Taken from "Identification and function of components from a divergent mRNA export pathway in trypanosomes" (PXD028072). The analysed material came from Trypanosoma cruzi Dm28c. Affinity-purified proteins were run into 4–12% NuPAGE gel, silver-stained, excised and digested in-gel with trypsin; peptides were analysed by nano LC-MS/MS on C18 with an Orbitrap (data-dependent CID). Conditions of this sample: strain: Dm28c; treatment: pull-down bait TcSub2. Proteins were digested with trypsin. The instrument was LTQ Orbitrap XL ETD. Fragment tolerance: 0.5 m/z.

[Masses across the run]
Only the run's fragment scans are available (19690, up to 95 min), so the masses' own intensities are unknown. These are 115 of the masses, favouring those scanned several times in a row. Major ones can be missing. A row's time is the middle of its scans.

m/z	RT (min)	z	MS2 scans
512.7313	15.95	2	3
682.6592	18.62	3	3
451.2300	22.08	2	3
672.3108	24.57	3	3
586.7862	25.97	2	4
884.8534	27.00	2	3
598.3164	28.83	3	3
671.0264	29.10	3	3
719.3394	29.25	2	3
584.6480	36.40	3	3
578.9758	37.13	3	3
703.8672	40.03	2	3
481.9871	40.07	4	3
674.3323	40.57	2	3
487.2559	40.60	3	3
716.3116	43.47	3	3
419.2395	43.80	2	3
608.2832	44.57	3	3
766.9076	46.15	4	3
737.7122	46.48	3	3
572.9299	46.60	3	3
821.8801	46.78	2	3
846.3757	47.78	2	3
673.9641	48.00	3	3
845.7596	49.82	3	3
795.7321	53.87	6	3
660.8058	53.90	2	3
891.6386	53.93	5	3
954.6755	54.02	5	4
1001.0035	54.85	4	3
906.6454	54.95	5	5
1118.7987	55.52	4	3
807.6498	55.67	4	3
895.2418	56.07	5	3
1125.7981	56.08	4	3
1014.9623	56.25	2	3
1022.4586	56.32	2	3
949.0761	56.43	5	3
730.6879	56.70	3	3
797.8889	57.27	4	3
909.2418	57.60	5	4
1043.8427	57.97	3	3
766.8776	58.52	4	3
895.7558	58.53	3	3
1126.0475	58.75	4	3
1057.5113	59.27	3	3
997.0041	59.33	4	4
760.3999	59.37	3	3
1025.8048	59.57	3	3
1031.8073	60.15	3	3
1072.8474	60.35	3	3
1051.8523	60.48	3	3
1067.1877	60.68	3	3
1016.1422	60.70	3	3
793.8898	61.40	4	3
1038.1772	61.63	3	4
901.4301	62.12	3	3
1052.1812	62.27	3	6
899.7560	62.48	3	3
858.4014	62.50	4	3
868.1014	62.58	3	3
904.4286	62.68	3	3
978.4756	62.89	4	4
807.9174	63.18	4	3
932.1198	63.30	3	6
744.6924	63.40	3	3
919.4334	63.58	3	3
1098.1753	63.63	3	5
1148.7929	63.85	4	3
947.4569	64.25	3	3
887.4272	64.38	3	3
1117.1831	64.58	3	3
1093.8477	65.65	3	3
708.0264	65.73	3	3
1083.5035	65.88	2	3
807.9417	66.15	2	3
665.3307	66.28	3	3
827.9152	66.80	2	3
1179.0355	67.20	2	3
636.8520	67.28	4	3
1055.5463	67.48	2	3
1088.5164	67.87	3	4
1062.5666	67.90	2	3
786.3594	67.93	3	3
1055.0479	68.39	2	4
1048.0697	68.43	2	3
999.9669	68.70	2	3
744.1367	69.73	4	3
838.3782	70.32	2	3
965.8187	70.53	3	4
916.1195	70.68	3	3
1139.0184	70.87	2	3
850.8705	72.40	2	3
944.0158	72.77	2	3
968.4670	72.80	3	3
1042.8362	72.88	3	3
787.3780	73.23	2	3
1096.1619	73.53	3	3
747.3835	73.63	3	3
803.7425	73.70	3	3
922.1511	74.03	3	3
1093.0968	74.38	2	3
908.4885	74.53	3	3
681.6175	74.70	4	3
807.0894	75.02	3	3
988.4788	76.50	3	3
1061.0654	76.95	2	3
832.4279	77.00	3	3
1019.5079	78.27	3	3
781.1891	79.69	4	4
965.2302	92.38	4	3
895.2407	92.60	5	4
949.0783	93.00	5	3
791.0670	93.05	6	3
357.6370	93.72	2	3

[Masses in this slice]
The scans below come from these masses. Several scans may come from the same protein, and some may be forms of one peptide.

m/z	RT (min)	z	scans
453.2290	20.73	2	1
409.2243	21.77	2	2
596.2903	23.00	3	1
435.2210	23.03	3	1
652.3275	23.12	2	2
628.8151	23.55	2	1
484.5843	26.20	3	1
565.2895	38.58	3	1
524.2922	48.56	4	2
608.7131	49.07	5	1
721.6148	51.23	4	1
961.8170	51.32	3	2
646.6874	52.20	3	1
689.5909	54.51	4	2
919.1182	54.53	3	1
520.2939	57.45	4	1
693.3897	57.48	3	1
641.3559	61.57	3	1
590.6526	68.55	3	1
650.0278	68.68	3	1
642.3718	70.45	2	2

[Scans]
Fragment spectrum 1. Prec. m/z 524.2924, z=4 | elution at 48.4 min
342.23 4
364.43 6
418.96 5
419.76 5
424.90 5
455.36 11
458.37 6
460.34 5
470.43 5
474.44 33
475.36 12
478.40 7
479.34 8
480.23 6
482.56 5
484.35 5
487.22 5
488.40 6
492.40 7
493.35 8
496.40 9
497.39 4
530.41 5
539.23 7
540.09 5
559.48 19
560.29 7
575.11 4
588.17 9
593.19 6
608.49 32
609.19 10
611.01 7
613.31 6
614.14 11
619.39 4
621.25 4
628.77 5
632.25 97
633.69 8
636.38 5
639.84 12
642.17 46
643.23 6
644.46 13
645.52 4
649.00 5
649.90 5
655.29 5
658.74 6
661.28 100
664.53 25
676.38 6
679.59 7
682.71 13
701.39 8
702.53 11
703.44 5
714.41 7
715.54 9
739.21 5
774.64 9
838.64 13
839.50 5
Annotated peaks: 455.36 [y12^3+] | 559.48 [y16^3+] | 608.49 [y17^3+] | 614.14 [y11^2+] | 632.25 [y18^3+] | 644.46 [y5] | 645.52 [y5 isotope] | 661.28 [y19^3+] | 682.71 [y12^2+] | 715.54 [y6] | 774.64 [y14^2+] | 838.64 [y16^2+]
Best match: ISAM(ox)GAAIHNAVNIAEIVKR (near certain, 98%)
From: DNA/RNA-binding protein Alba-like domain-containing protein (C4B63_7g210, A0A2V2VUY5)

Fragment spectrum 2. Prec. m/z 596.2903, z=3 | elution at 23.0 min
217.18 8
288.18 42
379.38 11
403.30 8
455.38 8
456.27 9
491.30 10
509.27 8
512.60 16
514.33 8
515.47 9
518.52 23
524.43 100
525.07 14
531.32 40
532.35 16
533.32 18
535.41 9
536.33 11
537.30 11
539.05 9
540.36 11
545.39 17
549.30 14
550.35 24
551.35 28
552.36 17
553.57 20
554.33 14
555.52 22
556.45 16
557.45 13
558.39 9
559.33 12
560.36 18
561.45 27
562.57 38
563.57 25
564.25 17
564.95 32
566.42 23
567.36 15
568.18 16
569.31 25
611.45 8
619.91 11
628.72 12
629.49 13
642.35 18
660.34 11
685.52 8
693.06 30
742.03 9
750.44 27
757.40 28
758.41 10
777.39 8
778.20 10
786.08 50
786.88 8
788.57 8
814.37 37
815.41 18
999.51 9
Annotated peaks: 217.18 [b2] | 288.18 [y2] | 379.38 [y6^2+] | 403.30 [b4] | 524.43 [y14^3+] | 531.32 [y4] | 532.35 [y4 isotope] | 562.57 [y15^3+] | 564.25 [b11^2+ or y10^2+] | 619.91 [b12-H2O^2+ or y11-H2O^2+] | 628.72 [b12^2+ or y11^2+] | 642.35 [y5-H2O or b6-H2O] | 660.34 [y5 or b6] | 693.06 [y12^2+] | 750.44 [b14^2+] | 757.40 [y6] | 758.41 [y6 isotope] | 786.08 [y14^2+] | 814.37 [y7] | 815.41 [y7 isotope] | 999.51 [y9]
Best match: TDGEKEKGQGPENEIR (near certain, 99%)
From: DNA/RNA-binding protein Alba-like domain-containing protein (C4B63_7g210, A0A2V2VUY5)

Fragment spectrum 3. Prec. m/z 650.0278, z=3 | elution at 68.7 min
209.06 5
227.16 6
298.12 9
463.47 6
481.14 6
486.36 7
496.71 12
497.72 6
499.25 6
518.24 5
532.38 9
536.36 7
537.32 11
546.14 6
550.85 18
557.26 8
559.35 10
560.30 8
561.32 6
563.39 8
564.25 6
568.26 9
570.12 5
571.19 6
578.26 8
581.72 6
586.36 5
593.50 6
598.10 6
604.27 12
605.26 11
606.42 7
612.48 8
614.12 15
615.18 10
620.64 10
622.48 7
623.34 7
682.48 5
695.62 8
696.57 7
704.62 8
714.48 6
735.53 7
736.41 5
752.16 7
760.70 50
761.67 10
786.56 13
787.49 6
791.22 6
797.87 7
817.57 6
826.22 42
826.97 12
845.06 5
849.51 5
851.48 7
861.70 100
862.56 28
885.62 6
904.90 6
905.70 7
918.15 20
Annotated peaks: 227.16 [b2] | 298.12 [b3] | 486.36 [b5] | 496.71 [b10^2+] | 532.38 [b11^2+] | 557.26 [b6] | 559.35 [y5] | 604.27 [y11^2+] | 760.70 [y15^2+] | 786.56 [y7] | 787.49 [y7 isotope] | 826.22 [y16^2+] | 861.70 [y17^2+] | 885.62 [y8]
Best match: (+26)-ISAMGAAIHNAVNIAEIVK (likely, 65%); alternatively something else (long shot, 35%)
From: DNA/RNA-binding protein Alba-like domain-containing protein (C4B63_7g210, A0A2V2VUY5), if the peptide is right

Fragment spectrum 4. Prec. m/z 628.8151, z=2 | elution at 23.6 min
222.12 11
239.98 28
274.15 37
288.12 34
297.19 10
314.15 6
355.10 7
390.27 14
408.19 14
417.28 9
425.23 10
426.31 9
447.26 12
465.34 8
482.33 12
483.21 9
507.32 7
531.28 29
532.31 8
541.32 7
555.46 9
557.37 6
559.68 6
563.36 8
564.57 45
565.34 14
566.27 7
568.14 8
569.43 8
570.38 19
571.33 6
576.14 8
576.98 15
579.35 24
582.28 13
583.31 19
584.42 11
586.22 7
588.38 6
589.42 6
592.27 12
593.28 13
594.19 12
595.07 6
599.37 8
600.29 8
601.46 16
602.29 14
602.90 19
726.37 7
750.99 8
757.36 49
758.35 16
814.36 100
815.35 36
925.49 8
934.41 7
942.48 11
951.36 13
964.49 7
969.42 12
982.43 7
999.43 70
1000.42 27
Against scan 2, the neutral mass is about 530.23 Da lighter. Shared peaks include that scan's y2, y4, y6, y7 and y9.
Annotated peaks: 288.12 [y2] | 297.19 [b3-H2O] | 417.28 [y3] | 425.23 [b4-H2O] | 531.28 [y4] | 532.31 [y4 isotope] | 564.57 [y10^2+] | 726.37 [b7] | 757.36 [y6] | 758.35 [y6 isotope] | 814.36 [y7] | 815.35 [y7 isotope] | 925.49 [y8-NH3] | 942.48 [y8] | 951.36 [b9-H2O] | 969.42 [b9] | 982.43 [y9-NH3] | 999.43 [y9] | 1000.42 [y9 isotope]
Best match: EKGQGPENEIR (near certain, 99%)
From: DNA/RNA-binding protein Alba-like domain-containing protein (C4B63_7g210, A0A2V2VUY5)

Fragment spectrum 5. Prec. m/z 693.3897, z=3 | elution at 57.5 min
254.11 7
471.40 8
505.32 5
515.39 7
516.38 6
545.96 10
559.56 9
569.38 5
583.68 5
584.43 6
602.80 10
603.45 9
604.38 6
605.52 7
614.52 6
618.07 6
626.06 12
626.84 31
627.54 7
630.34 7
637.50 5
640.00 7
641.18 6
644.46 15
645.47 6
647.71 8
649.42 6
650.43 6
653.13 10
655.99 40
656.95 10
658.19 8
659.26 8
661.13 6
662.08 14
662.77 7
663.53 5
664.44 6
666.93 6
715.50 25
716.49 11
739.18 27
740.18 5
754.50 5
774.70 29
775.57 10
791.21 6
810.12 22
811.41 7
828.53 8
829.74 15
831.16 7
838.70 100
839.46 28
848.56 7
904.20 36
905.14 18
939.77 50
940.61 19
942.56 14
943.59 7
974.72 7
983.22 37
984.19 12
Against scan 1, the neutral mass is about 15.99 Da lighter. Shared peaks include scan 1's y5, y14^2+ and y16^2+. Moved by the same mass, divided by the ion's charge: that scan's y18^3+ to 626.84, y19^3+ to 655.99.
Annotated peaks: 254.11 [b3-H2O] | 515.39 [y4] | 626.06 [b13^2+] | 626.84 [y18^3+] | 644.46 [y5] | 645.47 [y5 isotope] | 655.99 [y19^3+] | 715.50 [y6 or b8] | 739.18 [y13^2+] | 774.70 [y14^2+] | 810.12 [y15^2+] | 828.53 [y7] | 838.70 [y16^2+] | 904.20 [y17^2+] | 939.77 [y18^2+] | 942.56 [y8] | 943.59 [y8 isotope] | 983.22 [y19^2+]
Best match: ISAMGAAIHNAVNIAEIVKR (near certain, 99%)
From: DNA/RNA-binding protein Alba-like domain-containing protein (C4B63_7g210, A0A2V2VUY5)

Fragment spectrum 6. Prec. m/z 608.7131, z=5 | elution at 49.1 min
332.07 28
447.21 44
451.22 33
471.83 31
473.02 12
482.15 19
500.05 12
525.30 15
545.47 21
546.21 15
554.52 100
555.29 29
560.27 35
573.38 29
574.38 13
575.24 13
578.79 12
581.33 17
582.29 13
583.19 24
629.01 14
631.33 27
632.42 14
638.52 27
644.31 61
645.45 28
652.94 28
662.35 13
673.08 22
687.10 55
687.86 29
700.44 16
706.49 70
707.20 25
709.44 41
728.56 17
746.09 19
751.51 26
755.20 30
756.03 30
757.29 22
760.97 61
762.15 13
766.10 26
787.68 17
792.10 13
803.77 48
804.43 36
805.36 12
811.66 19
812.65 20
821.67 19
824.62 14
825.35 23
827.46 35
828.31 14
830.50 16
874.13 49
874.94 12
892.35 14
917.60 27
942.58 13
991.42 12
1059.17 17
Annotated peaks: 332.07 [y3] | 447.21 [y4] | 525.30 [b5] | 554.52 [b10^2+] | 560.27 [y5] | 631.33 [y6] | 632.42 [y6 isotope] | 644.31 [b6-H2O] | 645.45 [b6-H2O isotope] | 652.94 [y11^2+] | 662.35 [b6] | 706.49 [b19^3+] | 709.44 [y12^2+] | 760.97 [b20^3+] | 766.10 [y13^2+] | 803.77 [b21^3+] | 827.46 [b22^3+] | 830.50 [y14^2+] | 874.13 [y15^2+] | 917.60 [y16^2+] | 1059.17 [b19^2+]
Best match: RVVGLHQTTDVSSEIIHDEYEAIDGKK (near certain, 99%)
From: DNA/RNA-binding protein Alba-like domain-containing protein (C4B63_7g210, A0A2V2VUY5)

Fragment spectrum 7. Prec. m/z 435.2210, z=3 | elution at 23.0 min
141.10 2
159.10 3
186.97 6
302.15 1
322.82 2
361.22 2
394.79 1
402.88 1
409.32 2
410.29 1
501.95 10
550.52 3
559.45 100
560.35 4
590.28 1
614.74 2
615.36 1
Annotated peaks: 159.10 [a2] | 186.97 [b2] | 501.95 [y9^2+] | 550.52 [y10-H2O^2+] | 559.45 [y10^2+]
Best match: GEDGKVQNDTIK (very likely, 90%)
From: DNA/RNA-binding protein Alba-like domain-containing protein (C4B63_7g210, A0A2V2VUY5)

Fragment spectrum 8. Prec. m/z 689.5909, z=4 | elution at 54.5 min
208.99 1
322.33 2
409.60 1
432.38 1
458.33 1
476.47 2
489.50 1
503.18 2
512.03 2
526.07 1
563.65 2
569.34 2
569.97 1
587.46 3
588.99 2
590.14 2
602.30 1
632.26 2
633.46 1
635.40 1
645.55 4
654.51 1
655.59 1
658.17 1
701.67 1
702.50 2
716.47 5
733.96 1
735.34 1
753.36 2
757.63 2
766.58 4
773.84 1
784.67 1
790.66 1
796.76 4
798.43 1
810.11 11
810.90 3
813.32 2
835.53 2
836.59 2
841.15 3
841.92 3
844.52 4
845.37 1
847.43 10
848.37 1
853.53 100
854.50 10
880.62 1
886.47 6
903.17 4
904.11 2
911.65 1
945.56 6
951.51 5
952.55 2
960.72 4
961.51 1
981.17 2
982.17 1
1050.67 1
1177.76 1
Annotated peaks: 645.55 [y11^2+] | 766.58 [y13^2+] | 810.11 [y14^2+] | 844.52 [y15-H2O^2+] | 847.43 [y23-H2O^3+ or y23-NH3^3+] | 853.53 [y15^2+] | 903.17 [y16^2+] | 951.51 [b9] | 952.55 [b9 isotope] | 960.72 [y17^2+]
Best match: VVGLHQTTDVSSEIIHDEYEAIDGK (near certain, 99%)
From: DNA/RNA-binding protein Alba-like domain-containing protein (C4B63_7g210, A0A2V2VUY5)

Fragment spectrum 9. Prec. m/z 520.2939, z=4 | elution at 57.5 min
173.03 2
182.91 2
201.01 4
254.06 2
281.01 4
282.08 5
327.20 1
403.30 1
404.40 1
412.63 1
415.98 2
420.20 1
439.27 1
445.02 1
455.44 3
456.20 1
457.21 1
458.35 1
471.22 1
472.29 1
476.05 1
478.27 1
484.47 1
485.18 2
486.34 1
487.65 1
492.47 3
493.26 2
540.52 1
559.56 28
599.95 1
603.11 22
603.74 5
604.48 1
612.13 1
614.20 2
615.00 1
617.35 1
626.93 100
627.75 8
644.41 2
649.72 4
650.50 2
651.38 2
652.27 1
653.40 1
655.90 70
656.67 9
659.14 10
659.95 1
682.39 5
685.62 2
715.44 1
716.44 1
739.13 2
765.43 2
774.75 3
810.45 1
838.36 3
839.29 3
Same neutral mass as scan 5, in a different charge state and at about the same time. Shared peaks include that scan's y5, y14^2+, y16^2+, y18^3+ and y19^3+.
Annotated peaks: 201.01 [b2] | 455.44 [y12^3+] | 559.56 [y16^3+] | 603.11 [y17^3+] | 626.93 [y18^3+] | 644.41 [y5] | 655.90 [y19^3+] | 774.75 [y14^2+] | 838.36 [y16^2+] | 839.29 [b17^2+]
Best match: ISAMGAAIHNAVNIAEIVKR (near certain, 99%)
From: DNA/RNA-binding protein Alba-like domain-containing protein (C4B63_7g210, A0A2V2VUY5)

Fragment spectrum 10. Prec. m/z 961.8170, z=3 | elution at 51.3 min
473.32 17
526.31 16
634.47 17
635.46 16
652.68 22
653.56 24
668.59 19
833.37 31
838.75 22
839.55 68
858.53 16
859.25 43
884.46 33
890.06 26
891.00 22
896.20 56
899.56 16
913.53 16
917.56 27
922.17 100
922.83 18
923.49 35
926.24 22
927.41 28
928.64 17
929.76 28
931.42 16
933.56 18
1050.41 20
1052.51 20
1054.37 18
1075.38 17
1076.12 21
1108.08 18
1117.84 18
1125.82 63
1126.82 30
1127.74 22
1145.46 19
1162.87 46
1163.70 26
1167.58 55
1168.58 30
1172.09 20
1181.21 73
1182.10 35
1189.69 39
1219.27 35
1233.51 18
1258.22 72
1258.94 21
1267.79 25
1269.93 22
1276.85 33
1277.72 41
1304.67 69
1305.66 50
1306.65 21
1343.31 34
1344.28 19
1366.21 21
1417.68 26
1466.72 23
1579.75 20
Annotated peaks: 634.47 [b6] | 668.59 [b13-H2O^2+] | 859.25 [b16^2+] | 896.20 [y24^3+] | 917.56 [y16^2+] | 923.49 [y8] | 933.56 [b9-H2O] | 1050.41 [b10] | 1052.51 [y9] | 1075.38 [y19^2+] | 1125.82 [y20^2+] | 1162.87 [b21^2+] | 1167.58 [y10] | 1168.58 [y10 isotope] | 1189.69 [y21^2+] | 1219.27 [b22^2+] | 1258.22 [y22^2+] | 1267.79 [b23-H2O^2+] | 1276.85 [b23^2+] | 1304.67 [y11] | 1305.66 [y11 isotope] | 1343.31 [y24^2+] | 1417.68 [y12] | 1466.72 [b14] | 1579.75 [b15]
Best match: VVGLHQTTDVSSEIIHDEYEAIDGKK (near certain, 99%)
From: DNA/RNA-binding protein Alba-like domain-containing protein (C4B63_7g210, A0A2V2VUY5)

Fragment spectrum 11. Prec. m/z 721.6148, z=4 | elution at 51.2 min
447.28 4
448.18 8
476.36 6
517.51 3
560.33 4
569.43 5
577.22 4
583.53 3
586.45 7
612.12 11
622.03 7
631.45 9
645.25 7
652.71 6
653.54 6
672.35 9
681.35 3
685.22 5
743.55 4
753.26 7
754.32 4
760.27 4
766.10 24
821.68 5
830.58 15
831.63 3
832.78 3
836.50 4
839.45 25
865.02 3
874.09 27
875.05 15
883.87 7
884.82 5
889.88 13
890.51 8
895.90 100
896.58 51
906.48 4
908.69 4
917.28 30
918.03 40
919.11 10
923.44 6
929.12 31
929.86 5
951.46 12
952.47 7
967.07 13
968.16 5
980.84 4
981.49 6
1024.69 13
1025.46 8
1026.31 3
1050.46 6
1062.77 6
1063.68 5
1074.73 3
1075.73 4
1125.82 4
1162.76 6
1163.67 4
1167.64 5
Same neutral mass as scan 10, at another charge and at about the same time. Recurring here: that scan's b10, y8, y10, y16^2+ and y24^3+.
Annotated peaks: 447.28 [y4] | 560.33 [y5] | 612.12 [y16^3+] | 631.45 [y6] | 760.27 [y7] | 766.10 [y13^2+] | 830.58 [y14^2+] | 836.50 [b8] | 839.45 [y22^3+] | 874.09 [y15^2+] | 895.90 [y24^3+] | 917.28 [y16^2+] | 923.44 [y8] | 929.12 [y25^3+] | 951.46 [b9] | 952.47 [b9 isotope] | 967.07 [y17^2+] | 1024.69 [y18^2+] | 1050.46 [b10] | 1167.64 [y10]
Best match: VVGLHQTTDVSSEIIHDEYEAIDGKK (near certain, 99%)
From: DNA/RNA-binding protein Alba-like domain-containing protein (C4B63_7g210, A0A2V2VUY5)

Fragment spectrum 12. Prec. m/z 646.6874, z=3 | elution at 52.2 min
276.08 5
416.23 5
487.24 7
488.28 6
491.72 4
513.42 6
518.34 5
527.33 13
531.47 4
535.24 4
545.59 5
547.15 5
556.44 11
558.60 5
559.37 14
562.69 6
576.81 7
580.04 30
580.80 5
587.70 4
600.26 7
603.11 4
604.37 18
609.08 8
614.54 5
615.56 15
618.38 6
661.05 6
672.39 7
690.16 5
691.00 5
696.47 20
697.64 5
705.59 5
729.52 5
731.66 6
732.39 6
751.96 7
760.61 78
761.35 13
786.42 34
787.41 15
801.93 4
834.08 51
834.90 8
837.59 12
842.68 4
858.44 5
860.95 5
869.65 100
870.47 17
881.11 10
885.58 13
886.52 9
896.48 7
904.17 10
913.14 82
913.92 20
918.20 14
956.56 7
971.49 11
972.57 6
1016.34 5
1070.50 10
Relative to scan 1, this peptide measures about 156.10 Da lighter. Shifted by that mass, divided by the ion's charge: scan 1's y6 to 559.37 (y5 here), y12^2+ to 604.37 (y11^2+ here), y14^2+ to 696.47 (y13^2+ here), y16^2+ to 760.61 (y15^2+ here), y17^3+ to 556.44 (y16^3+ here).
Annotated peaks: 491.72 [b10^2+] | 547.15 [b6] | 556.44 [y16^3+] | 559.37 [y5] | 576.81 [b12^2+] | 580.04 [y17^3+] | 600.26 [b7-H2O] | 604.37 [y11^2+] | 609.08 [y18^3+] | 618.38 [b7] | 661.05 [y12^2+] | 672.39 [y6] | 696.47 [y13^2+] | 760.61 [y15^2+] | 786.42 [y7] | 787.41 [y7 isotope] | 834.08 [y16^2+] | 869.65 [y17^2+] | 885.58 [y8] | 886.52 [y8 isotope] | 896.48 [b18^2+] | 904.17 [y18-H2O^2+] | 913.14 [y18^2+] | 956.56 [y9] | 1070.50 [y10]
Best match: ISAM(ox)GAAIHNAVNIAEIVK (near certain, 99%)
From: DNA/RNA-binding protein Alba-like domain-containing protein (C4B63_7g210, A0A2V2VUY5)

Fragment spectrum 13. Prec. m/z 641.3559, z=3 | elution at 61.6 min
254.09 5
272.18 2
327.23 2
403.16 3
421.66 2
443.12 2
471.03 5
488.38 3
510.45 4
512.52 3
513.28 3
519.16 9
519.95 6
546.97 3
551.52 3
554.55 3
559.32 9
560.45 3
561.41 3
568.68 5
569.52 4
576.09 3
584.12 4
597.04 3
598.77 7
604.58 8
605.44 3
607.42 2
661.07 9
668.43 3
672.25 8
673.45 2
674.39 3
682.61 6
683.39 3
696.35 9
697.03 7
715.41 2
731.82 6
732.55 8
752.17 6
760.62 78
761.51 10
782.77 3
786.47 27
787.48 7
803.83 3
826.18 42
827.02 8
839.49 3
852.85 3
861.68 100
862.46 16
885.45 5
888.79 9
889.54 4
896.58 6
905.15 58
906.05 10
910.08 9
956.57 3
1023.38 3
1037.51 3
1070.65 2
Against scan 12, this peptide measures about 15.99 Da lighter. The peaks in common include that scan's y7, y8, y9, y10, y11^2+, y12^2+, y13^2+ and y15^2+. Moved by the same mass, divided by the ion's charge: scan 12's b18^2+ to 888.79, y16^2+ to 826.18, y17^2+ to 861.68, y18^2+ to 905.15.
Annotated peaks: 254.09 [b3-H2O] | 272.18 [b3] | 403.16 [b4] | 513.28 [b6-H2O] | 519.16 [b11^2+] | 559.32 [y5] | 560.45 [y5 isotope] | 604.58 [y11^2+] | 661.07 [y12^2+] | 696.35 [y13^2+] | 715.41 [b8] | 760.62 [y15^2+] | 786.47 [y7] | 787.48 [y7 isotope] | 826.18 [y16^2+] | 861.68 [y17^2+] | 885.45 [y8] | 888.79 [b18^2+] | 905.15 [y18^2+] | 956.57 [y9] | 1037.51 [b11] | 1070.65 [y10]
Best match: ISAMGAAIHNAVNIAEIVK (near certain, 99%)
From: DNA/RNA-binding protein Alba-like domain-containing protein (C4B63_7g210, A0A2V2VUY5)

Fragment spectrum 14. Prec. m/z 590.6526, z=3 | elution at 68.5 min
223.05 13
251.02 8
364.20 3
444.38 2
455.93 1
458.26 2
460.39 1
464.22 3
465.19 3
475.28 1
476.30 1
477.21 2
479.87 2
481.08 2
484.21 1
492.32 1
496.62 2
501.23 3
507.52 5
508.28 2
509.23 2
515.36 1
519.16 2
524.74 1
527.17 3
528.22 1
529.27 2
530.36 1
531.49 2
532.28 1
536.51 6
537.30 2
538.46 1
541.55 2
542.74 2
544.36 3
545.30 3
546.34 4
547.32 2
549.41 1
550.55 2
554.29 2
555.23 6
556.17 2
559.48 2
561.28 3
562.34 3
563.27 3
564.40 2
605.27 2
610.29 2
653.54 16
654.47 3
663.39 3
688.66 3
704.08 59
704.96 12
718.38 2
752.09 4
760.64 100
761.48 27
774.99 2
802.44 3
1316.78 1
Annotated peaks: 223.05 [a2] | 251.02 [b2] | 364.20 [b3] | 444.38 [y8^2+] | 465.19 [b4] | 507.52 [y14^3+] | 536.51 [y10^2+] | 546.34 [b10-H2O^2+] | 555.23 [b10^2+] | 653.54 [y12^2+] | 704.08 [y13^2+] | 760.64 [y14^2+]
Best match: SYITYAIALLRGEDGK (very likely, 90%)
From: DNA/RNA-binding protein Alba-like domain-containing protein (C4B63_7g210, A0A2V2VUY5)

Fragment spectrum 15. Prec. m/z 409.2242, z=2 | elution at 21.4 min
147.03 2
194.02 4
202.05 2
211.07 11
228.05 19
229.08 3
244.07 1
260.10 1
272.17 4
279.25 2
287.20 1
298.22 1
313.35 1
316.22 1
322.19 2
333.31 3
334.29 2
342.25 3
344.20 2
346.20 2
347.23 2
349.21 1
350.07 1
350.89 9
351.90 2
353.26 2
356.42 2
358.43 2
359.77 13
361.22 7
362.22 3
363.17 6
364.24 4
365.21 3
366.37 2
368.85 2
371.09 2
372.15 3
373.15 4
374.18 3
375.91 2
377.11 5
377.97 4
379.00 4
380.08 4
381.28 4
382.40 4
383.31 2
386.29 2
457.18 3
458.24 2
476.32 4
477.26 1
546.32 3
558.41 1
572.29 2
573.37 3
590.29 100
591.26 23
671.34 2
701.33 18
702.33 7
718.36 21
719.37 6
Annotated peaks: 147.03 [y1] | 211.07 [b2-NH3] | 228.05 [b2] | 342.25 [b3] | 350.89 [y6-H2O^2+] | 359.77 [y6^2+] | 361.22 [y3] | 457.18 [b4] | 476.32 [y4] | 477.26 [y4 isotope] | 573.37 [y5-NH3] | 590.29 [y5] | 591.26 [y5 isotope] | 671.34 [b6] | 701.33 [y6-NH3] | 702.33 [y6-NH3 isotope] | 718.36 [y6] | 719.37 [y6 isotope]
Best match: VQNDTIK (very likely, 95%)
From: DNA/RNA-binding protein Alba-like domain-containing protein (C4B63_7g210, A0A2V2VUY5)

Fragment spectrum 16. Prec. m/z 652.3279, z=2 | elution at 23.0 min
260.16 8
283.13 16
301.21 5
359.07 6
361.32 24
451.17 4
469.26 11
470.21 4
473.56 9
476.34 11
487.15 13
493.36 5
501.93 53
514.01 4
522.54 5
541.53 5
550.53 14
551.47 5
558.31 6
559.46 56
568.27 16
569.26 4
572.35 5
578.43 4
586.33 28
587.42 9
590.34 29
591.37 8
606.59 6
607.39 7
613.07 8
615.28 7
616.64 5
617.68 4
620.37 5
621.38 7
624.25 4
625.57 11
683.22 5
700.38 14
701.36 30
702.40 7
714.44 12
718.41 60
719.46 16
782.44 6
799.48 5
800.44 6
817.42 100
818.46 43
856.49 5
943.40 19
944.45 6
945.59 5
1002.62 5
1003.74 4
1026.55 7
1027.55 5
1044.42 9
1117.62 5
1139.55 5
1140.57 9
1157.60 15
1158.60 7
Compared with scan 15, this peptide measures about 486.21 Da heavier. The peaks in common include scan 15's y3, y4, y5 and y6. Moved by the same mass: scan 15's b2 to 714.44 (b7 here), b4 to 943.40 (b9 here), b6 to 1157.60 (b11 here).
Annotated peaks: 260.16 [y2] | 359.07 [b4] | 361.32 [y3] | 469.26 [b5-H2O] | 473.56 [y8^2+] | 476.34 [y4] | 487.15 [b5] | 501.93 [y9^2+] | 550.53 [y10-H2O^2+] | 558.31 [a6] | 559.46 [y10^2+] | 568.27 [b6-H2O] | 572.35 [y5-H2O] | 586.33 [b6] | 587.42 [b6 isotope] | 590.34 [y5] | 591.37 [y5 isotope] | 700.38 [y6-H2O] | 701.36 [y6-NH3] | 702.40 [y6-NH3 isotope] | 714.44 [b7] | 718.41 [y6] | 719.46 [y6 isotope] | 799.48 [y7-H2O] | 817.42 [y7] | 818.46 [y7 isotope] | 943.40 [b9] | 944.45 [b9 isotope] | 1002.62 [y9] | 1026.55 [b10-H2O] | 1044.42 [b10] | 1117.62 [y10] | 1139.55 [b11-H2O] | 1140.57 [b11-NH3] | 1157.60 [b11] | 1158.60 [b11 isotope]
Best match: GEDGKVQNDTIK (near certain, 99%)
From: DNA/RNA-binding protein Alba-like domain-containing protein (C4B63_7g210, A0A2V2VUY5)

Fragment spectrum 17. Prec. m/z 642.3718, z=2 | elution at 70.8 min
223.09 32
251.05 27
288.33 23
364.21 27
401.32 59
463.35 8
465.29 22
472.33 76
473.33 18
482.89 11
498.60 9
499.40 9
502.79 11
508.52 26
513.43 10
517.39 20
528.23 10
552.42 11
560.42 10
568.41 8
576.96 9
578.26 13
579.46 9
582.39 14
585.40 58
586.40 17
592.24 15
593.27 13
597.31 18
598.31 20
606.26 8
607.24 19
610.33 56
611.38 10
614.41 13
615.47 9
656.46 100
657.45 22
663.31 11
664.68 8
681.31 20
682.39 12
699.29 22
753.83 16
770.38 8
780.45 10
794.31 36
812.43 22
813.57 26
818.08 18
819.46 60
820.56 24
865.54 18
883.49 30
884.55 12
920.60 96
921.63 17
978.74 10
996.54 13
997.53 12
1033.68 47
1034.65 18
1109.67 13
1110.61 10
Compared with scan 14, the neutral mass is about 486.21 Da lighter. The peaks in common include that scan's b2, b3 and b4. Shifted by that mass, divided by the ion's charge: that scan's y14^2+ to 517.39 (y9^2+ here).
Annotated peaks: 223.09 [a2] | 251.05 [b2] | 288.33 [y2] | 364.21 [b3] | 401.32 [y3] | 465.29 [b4] | 472.33 [y4] | 473.33 [y4 isotope] | 517.39 [y9^2+] | 568.41 [y5-NH3] | 585.40 [y5] | 586.40 [y5 isotope] | 610.33 [b5-H2O] | 611.38 [b5-H2O isotope] | 656.46 [y6] | 657.45 [y6 isotope] | 681.31 [b6-H2O] | 699.29 [b6] | 812.43 [b7] | 819.46 [y7] | 820.56 [y7 isotope] | 865.54 [b8-H2O] | 883.49 [b8] | 884.55 [b8 isotope] | 920.60 [y8] | 921.63 [y8 isotope] | 996.54 [b9] | 1033.68 [y9] | 1034.65 [y9 isotope] | 1109.67 [b10] | 1110.61 [b10 isotope]
Best match: SYITYAIALLR (near certain, 99%)
From: DNA/RNA-binding protein Alba-like domain-containing protein (C4B63_7g210, A0A2V2VUY5)

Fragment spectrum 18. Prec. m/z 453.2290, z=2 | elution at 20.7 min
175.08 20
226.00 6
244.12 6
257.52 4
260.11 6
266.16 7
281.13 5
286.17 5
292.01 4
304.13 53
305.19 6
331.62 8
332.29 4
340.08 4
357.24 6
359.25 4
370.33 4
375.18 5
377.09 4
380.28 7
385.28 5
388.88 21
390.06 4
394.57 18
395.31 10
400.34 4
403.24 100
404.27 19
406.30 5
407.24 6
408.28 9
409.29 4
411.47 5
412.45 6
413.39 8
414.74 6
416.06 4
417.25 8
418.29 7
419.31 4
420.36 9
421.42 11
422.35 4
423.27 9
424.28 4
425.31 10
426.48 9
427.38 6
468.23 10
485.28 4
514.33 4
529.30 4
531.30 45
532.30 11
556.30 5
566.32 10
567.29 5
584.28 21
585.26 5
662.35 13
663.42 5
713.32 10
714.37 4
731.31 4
Annotated peaks: 175.08 [y1] | 226.00 [b2-H2O] | 244.12 [b2] | 286.17 [y2-H2O] | 304.13 [y2] | 331.62 [y5^2+] | 375.18 [b3] | 388.88 [y6^2+] | 403.24 [y3] | 404.27 [y3 isotope] | 485.28 [b4-H2O] | 531.30 [y4] | 532.30 [y4 isotope] | 584.28 [b5-H2O] | 662.35 [y5] | 663.42 [y5 isotope] | 713.32 [b6-H2O] | 731.31 [b6]
Best match: ENMKVER (near certain, 99%)
From: DNA/RNA-binding protein Alba-like domain-containing protein (C4B63_7g210, A0A2V2VUY5)

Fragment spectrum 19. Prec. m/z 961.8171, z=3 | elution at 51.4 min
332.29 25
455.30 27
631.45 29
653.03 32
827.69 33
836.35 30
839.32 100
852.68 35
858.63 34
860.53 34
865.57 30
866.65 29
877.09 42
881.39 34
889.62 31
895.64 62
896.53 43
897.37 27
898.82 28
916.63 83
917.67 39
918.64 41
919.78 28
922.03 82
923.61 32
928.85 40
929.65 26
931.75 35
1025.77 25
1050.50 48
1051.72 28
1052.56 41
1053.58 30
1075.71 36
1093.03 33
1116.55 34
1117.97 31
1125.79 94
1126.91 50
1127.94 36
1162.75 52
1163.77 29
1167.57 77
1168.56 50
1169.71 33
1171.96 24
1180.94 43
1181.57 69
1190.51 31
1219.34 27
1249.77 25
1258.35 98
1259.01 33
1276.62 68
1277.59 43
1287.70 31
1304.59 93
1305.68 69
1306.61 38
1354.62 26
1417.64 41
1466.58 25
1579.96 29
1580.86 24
The same precursor as scan 10 and at about the same time. Recurring here: scan 10's b23^2+, y8, y9, y10, y11, y12, y20^2+ and y22^2+.
Annotated peaks: 332.29 [y3] | 631.45 [y6] | 653.03 [y11^2+] | 836.35 [b8] | 839.32 [y22^3+] | 877.09 [y23^3+] | 916.63 [b17^2+] | 923.61 [y8] | 928.85 [y25^3+] | 1050.50 [b10] | 1052.56 [y9] | 1053.58 [y9 isotope] | 1125.79 [y20^2+] | 1162.75 [b21^2+] | 1167.57 [y10] | 1168.56 [y10 isotope] | 1219.34 [b22^2+] | 1258.35 [y22^2+] | 1276.62 [b23^2+] | 1304.59 [y11] | 1305.68 [y11 isotope] | 1417.64 [y12] | 1466.58 [b14] | 1579.96 [b15] | 1580.86 [b15 isotope]
Best match: VVGLHQTTDVSSEIIHDEYEAIDGKK (near certain, 99%)
From: DNA/RNA-binding protein Alba-like domain-containing protein (C4B63_7g210, A0A2V2VUY5)

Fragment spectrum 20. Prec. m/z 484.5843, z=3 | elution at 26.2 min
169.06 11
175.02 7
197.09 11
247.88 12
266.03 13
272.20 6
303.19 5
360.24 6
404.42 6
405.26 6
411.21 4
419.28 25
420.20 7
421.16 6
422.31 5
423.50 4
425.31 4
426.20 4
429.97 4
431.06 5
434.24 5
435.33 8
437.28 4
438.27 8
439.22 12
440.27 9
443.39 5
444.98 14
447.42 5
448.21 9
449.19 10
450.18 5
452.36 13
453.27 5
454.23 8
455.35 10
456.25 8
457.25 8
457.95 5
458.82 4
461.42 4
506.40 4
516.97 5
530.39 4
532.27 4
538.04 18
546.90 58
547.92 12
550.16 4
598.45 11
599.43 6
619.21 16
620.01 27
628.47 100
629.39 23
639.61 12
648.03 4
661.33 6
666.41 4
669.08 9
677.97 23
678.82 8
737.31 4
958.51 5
Annotated peaks: 169.06 [a2] | 175.02 [y1] | 197.09 [b2] | 247.88 [y3^2+] | 360.24 [b3] | 419.28 [y9^3+] | 439.22 [b4-H2O] | 452.36 [y10^3+] | 546.90 [y8^2+] | 628.47 [y9^2+] | 639.61 [b10^2+] | 669.08 [y10-H2O^2+] | 677.97 [y10^2+] | 958.51 [b8]
Best match: PVYPSREEYRR (very likely, 90%)
From: DNA/RNA-binding protein Alba-like domain-containing protein (C4B63_7g210, A0A2V2VUY5)

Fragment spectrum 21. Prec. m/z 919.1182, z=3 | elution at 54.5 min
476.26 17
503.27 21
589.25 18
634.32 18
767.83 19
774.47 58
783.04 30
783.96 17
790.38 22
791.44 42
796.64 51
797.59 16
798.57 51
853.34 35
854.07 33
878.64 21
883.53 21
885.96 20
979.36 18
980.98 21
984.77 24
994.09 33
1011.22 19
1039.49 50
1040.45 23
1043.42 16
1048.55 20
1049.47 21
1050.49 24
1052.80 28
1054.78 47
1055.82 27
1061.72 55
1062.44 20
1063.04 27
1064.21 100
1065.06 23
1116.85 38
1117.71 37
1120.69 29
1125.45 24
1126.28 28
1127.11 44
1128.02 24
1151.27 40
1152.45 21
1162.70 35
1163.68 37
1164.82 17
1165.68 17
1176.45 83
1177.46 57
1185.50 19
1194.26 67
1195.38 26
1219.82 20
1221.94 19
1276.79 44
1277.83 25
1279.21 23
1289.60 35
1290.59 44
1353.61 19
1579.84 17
Compared with scan 10, the neutral mass is about 128.10 Da lighter. The peaks in common include scan 10's b6, b10, b15, b21^2+ and b23^2+. Shifted by that mass, divided by the ion's charge: scan 10's y10 to 1039.49 (y9 here), y11 to 1176.45 (y10 here), y12 to 1289.60 (y11 here), y19^2+ to 1011.22 (y18^2+ here), y20^2+ to 1061.72 (y19^2+ here).
Annotated peaks: 476.26 [b9^2+] | 503.27 [y5] | 634.32 [b6] | 790.38 [b15^2+] | 796.64 [y21^3+] | 853.34 [y15^2+ or y23^3+] | 980.98 [b18^2+] | 1011.22 [y18^2+] | 1039.49 [y9] | 1040.45 [y9 isotope] | 1050.49 [b10] | 1061.72 [y19^2+] | 1062.44 [b19^2+] | 1125.45 [y20^2+] | 1127.11 [b20^2+] | 1162.70 [b21^2+] | 1176.45 [y10] | 1177.46 [y10 isotope] | 1194.26 [y21^2+] | 1276.79 [b23^2+] | 1279.21 [y23^2+] | 1289.60 [y11] | 1353.61 [b13] | 1579.84 [b15]
Best match: VVGLHQTTDVSSEIIHDEYEAIDGK (near certain, 99%)
From: DNA/RNA-binding protein Alba-like domain-containing protein (C4B63_7g210, A0A2V2VUY5)

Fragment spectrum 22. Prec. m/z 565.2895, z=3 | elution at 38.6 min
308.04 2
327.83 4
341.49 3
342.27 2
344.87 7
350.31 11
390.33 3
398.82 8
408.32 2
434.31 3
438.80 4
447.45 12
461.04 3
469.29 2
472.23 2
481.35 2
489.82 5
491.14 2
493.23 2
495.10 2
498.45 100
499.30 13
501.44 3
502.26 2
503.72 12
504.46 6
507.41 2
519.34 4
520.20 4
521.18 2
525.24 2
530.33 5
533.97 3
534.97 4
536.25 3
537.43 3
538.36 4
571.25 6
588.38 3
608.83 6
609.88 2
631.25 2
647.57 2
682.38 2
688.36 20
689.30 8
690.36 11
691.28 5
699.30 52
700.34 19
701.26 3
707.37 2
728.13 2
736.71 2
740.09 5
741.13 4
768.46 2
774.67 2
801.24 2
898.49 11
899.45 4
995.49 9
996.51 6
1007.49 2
Annotated peaks: 350.31 [b6^2+] | 398.82 [b7^2+] | 447.45 [b8^2+] | 498.45 [y9^2+] | 503.72 [b9^2+] | 571.25 [b5] | 688.36 [y6] | 689.30 [y6 isotope] | 699.30 [b6] | 700.34 [b6 isotope] | 898.49 [y8] | 899.45 [y8 isotope] | 995.49 [y9] | 996.51 [y9 isotope]
Best match: NHVGYQPPLPESEVK (near certain, 99%)
From: DNA/RNA-binding protein Alba-like domain-containing protein (C4B63_7g210, A0A2V2VUY5)

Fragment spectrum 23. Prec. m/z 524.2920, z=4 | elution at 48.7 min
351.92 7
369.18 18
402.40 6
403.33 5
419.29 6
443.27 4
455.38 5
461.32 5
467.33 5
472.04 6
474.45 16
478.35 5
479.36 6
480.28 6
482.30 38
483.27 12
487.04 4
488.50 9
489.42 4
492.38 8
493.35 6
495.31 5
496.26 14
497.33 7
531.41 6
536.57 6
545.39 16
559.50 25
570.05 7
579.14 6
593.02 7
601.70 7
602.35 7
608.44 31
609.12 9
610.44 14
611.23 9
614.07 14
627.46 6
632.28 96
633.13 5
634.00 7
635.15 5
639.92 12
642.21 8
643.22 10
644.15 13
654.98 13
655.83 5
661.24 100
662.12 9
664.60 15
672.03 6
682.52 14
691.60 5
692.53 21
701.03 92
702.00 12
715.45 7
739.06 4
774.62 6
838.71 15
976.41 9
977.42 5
Same precursor as scan 1 and at about the same time. The peaks in common include scan 1's y11^2+, y12^2+, y14^2+, y16^2+, y16^3+, y17^3+, y18^3+ and y19^3+.
Annotated peaks: 402.40 [y3] | 419.29 [b4] | 559.50 [y16^3+] | 608.44 [y17^3+] | 614.07 [y11^2+] | 632.28 [y18^3+] | 634.00 [b13^2+] | 661.24 [y19^3+] | 682.52 [y12^2+] | 715.45 [y6] | 739.06 [y13^2+] | 774.62 [y14^2+] | 838.71 [y16^2+]
Best match: ISAM(ox)GAAIHNAVNIAEIVKR (near certain, 99%)
From: DNA/RNA-binding protein Alba-like domain-containing protein (C4B63_7g210, A0A2V2VUY5)

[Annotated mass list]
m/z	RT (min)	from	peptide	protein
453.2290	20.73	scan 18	ENMKVER	DNA/RNA-binding protein Alba-like domain-containing protein (A0A2V2VUY5)
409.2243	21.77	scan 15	VQNDTIK	DNA/RNA-binding protein Alba-like domain-containing protein (A0A2V2VUY5)
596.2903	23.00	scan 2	TDGEKEKGQGPENEIR	DNA/RNA-binding protein Alba-like domain-containing protein (A0A2V2VUY5)
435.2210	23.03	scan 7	GEDGKVQNDTIK	DNA/RNA-binding protein Alba-like domain-containing protein (A0A2V2VUY5)
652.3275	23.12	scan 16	GEDGKVQNDTIK	DNA/RNA-binding protein Alba-like domain-containing protein (A0A2V2VUY5)
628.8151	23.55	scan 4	EKGQGPENEIR	DNA/RNA-binding protein Alba-like domain-containing protein (A0A2V2VUY5)
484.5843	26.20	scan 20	PVYPSREEYRR	DNA/RNA-binding protein Alba-like domain-containing protein (A0A2V2VUY5)
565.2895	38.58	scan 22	NHVGYQPPLPESEVK	DNA/RNA-binding protein Alba-like domain-containing protein (A0A2V2VUY5)
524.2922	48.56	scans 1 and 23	ISAM(ox)GAAIHNAVNIAEIVKR	DNA/RNA-binding protein Alba-like domain-containing protein (A0A2V2VUY5)
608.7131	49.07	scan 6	RVVGLHQTTDVSSEIIHDEYEAIDGKK	DNA/RNA-binding protein Alba-like domain-containing protein (A0A2V2VUY5)
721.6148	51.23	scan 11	VVGLHQTTDVSSEIIHDEYEAIDGKK	DNA/RNA-binding protein Alba-like domain-containing protein (A0A2V2VUY5)
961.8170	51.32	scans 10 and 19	VVGLHQTTDVSSEIIHDEYEAIDGKK	DNA/RNA-binding protein Alba-like domain-containing protein (A0A2V2VUY5)
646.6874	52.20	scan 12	ISAM(ox)GAAIHNAVNIAEIVK	DNA/RNA-binding protein Alba-like domain-containing protein (A0A2V2VUY5)
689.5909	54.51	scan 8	VVGLHQTTDVSSEIIHDEYEAIDGK	DNA/RNA-binding protein Alba-like domain-containing protein (A0A2V2VUY5)
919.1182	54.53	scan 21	VVGLHQTTDVSSEIIHDEYEAIDGK	DNA/RNA-binding protein Alba-like domain-containing protein (A0A2V2VUY5)
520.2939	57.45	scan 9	ISAMGAAIHNAVNIAEIVKR	DNA/RNA-binding protein Alba-like domain-containing protein (A0A2V2VUY5)
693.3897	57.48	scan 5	ISAMGAAIHNAVNIAEIVKR	DNA/RNA-binding protein Alba-like domain-containing protein (A0A2V2VUY5)
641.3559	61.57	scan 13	ISAMGAAIHNAVNIAEIVK	DNA/RNA-binding protein Alba-like domain-containing protein (A0A2V2VUY5)
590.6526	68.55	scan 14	SYITYAIALLRGEDGK	DNA/RNA-binding protein Alba-like domain-containing protein (A0A2V2VUY5)
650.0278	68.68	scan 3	(+26)-ISAMGAAIHNAVNIAEIVK (uncertain)	DNA/RNA-binding protein Alba-like domain-containing protein (A0A2V2VUY5), if the peptide is right
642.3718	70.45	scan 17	SYITYAIALLR	DNA/RNA-binding protein Alba-like domain-containing protein (A0A2V2VUY5)

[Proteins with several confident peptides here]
- Scans 1, 2, 4, 5, 6, 7, 8, 9, 10, 11, 12, 13, 14, 15, 16, 17, 18, 19, 20, 21, 22 and 23: 14 peptides of DNA/RNA-binding protein Alba-like domain-containing protein (C4B63_7g210, A0A2V2VUY5). These scans cover residues 2-12, 16-31, 40-116 and 133-147 of its 226 residues. Scan 3 may belong here too.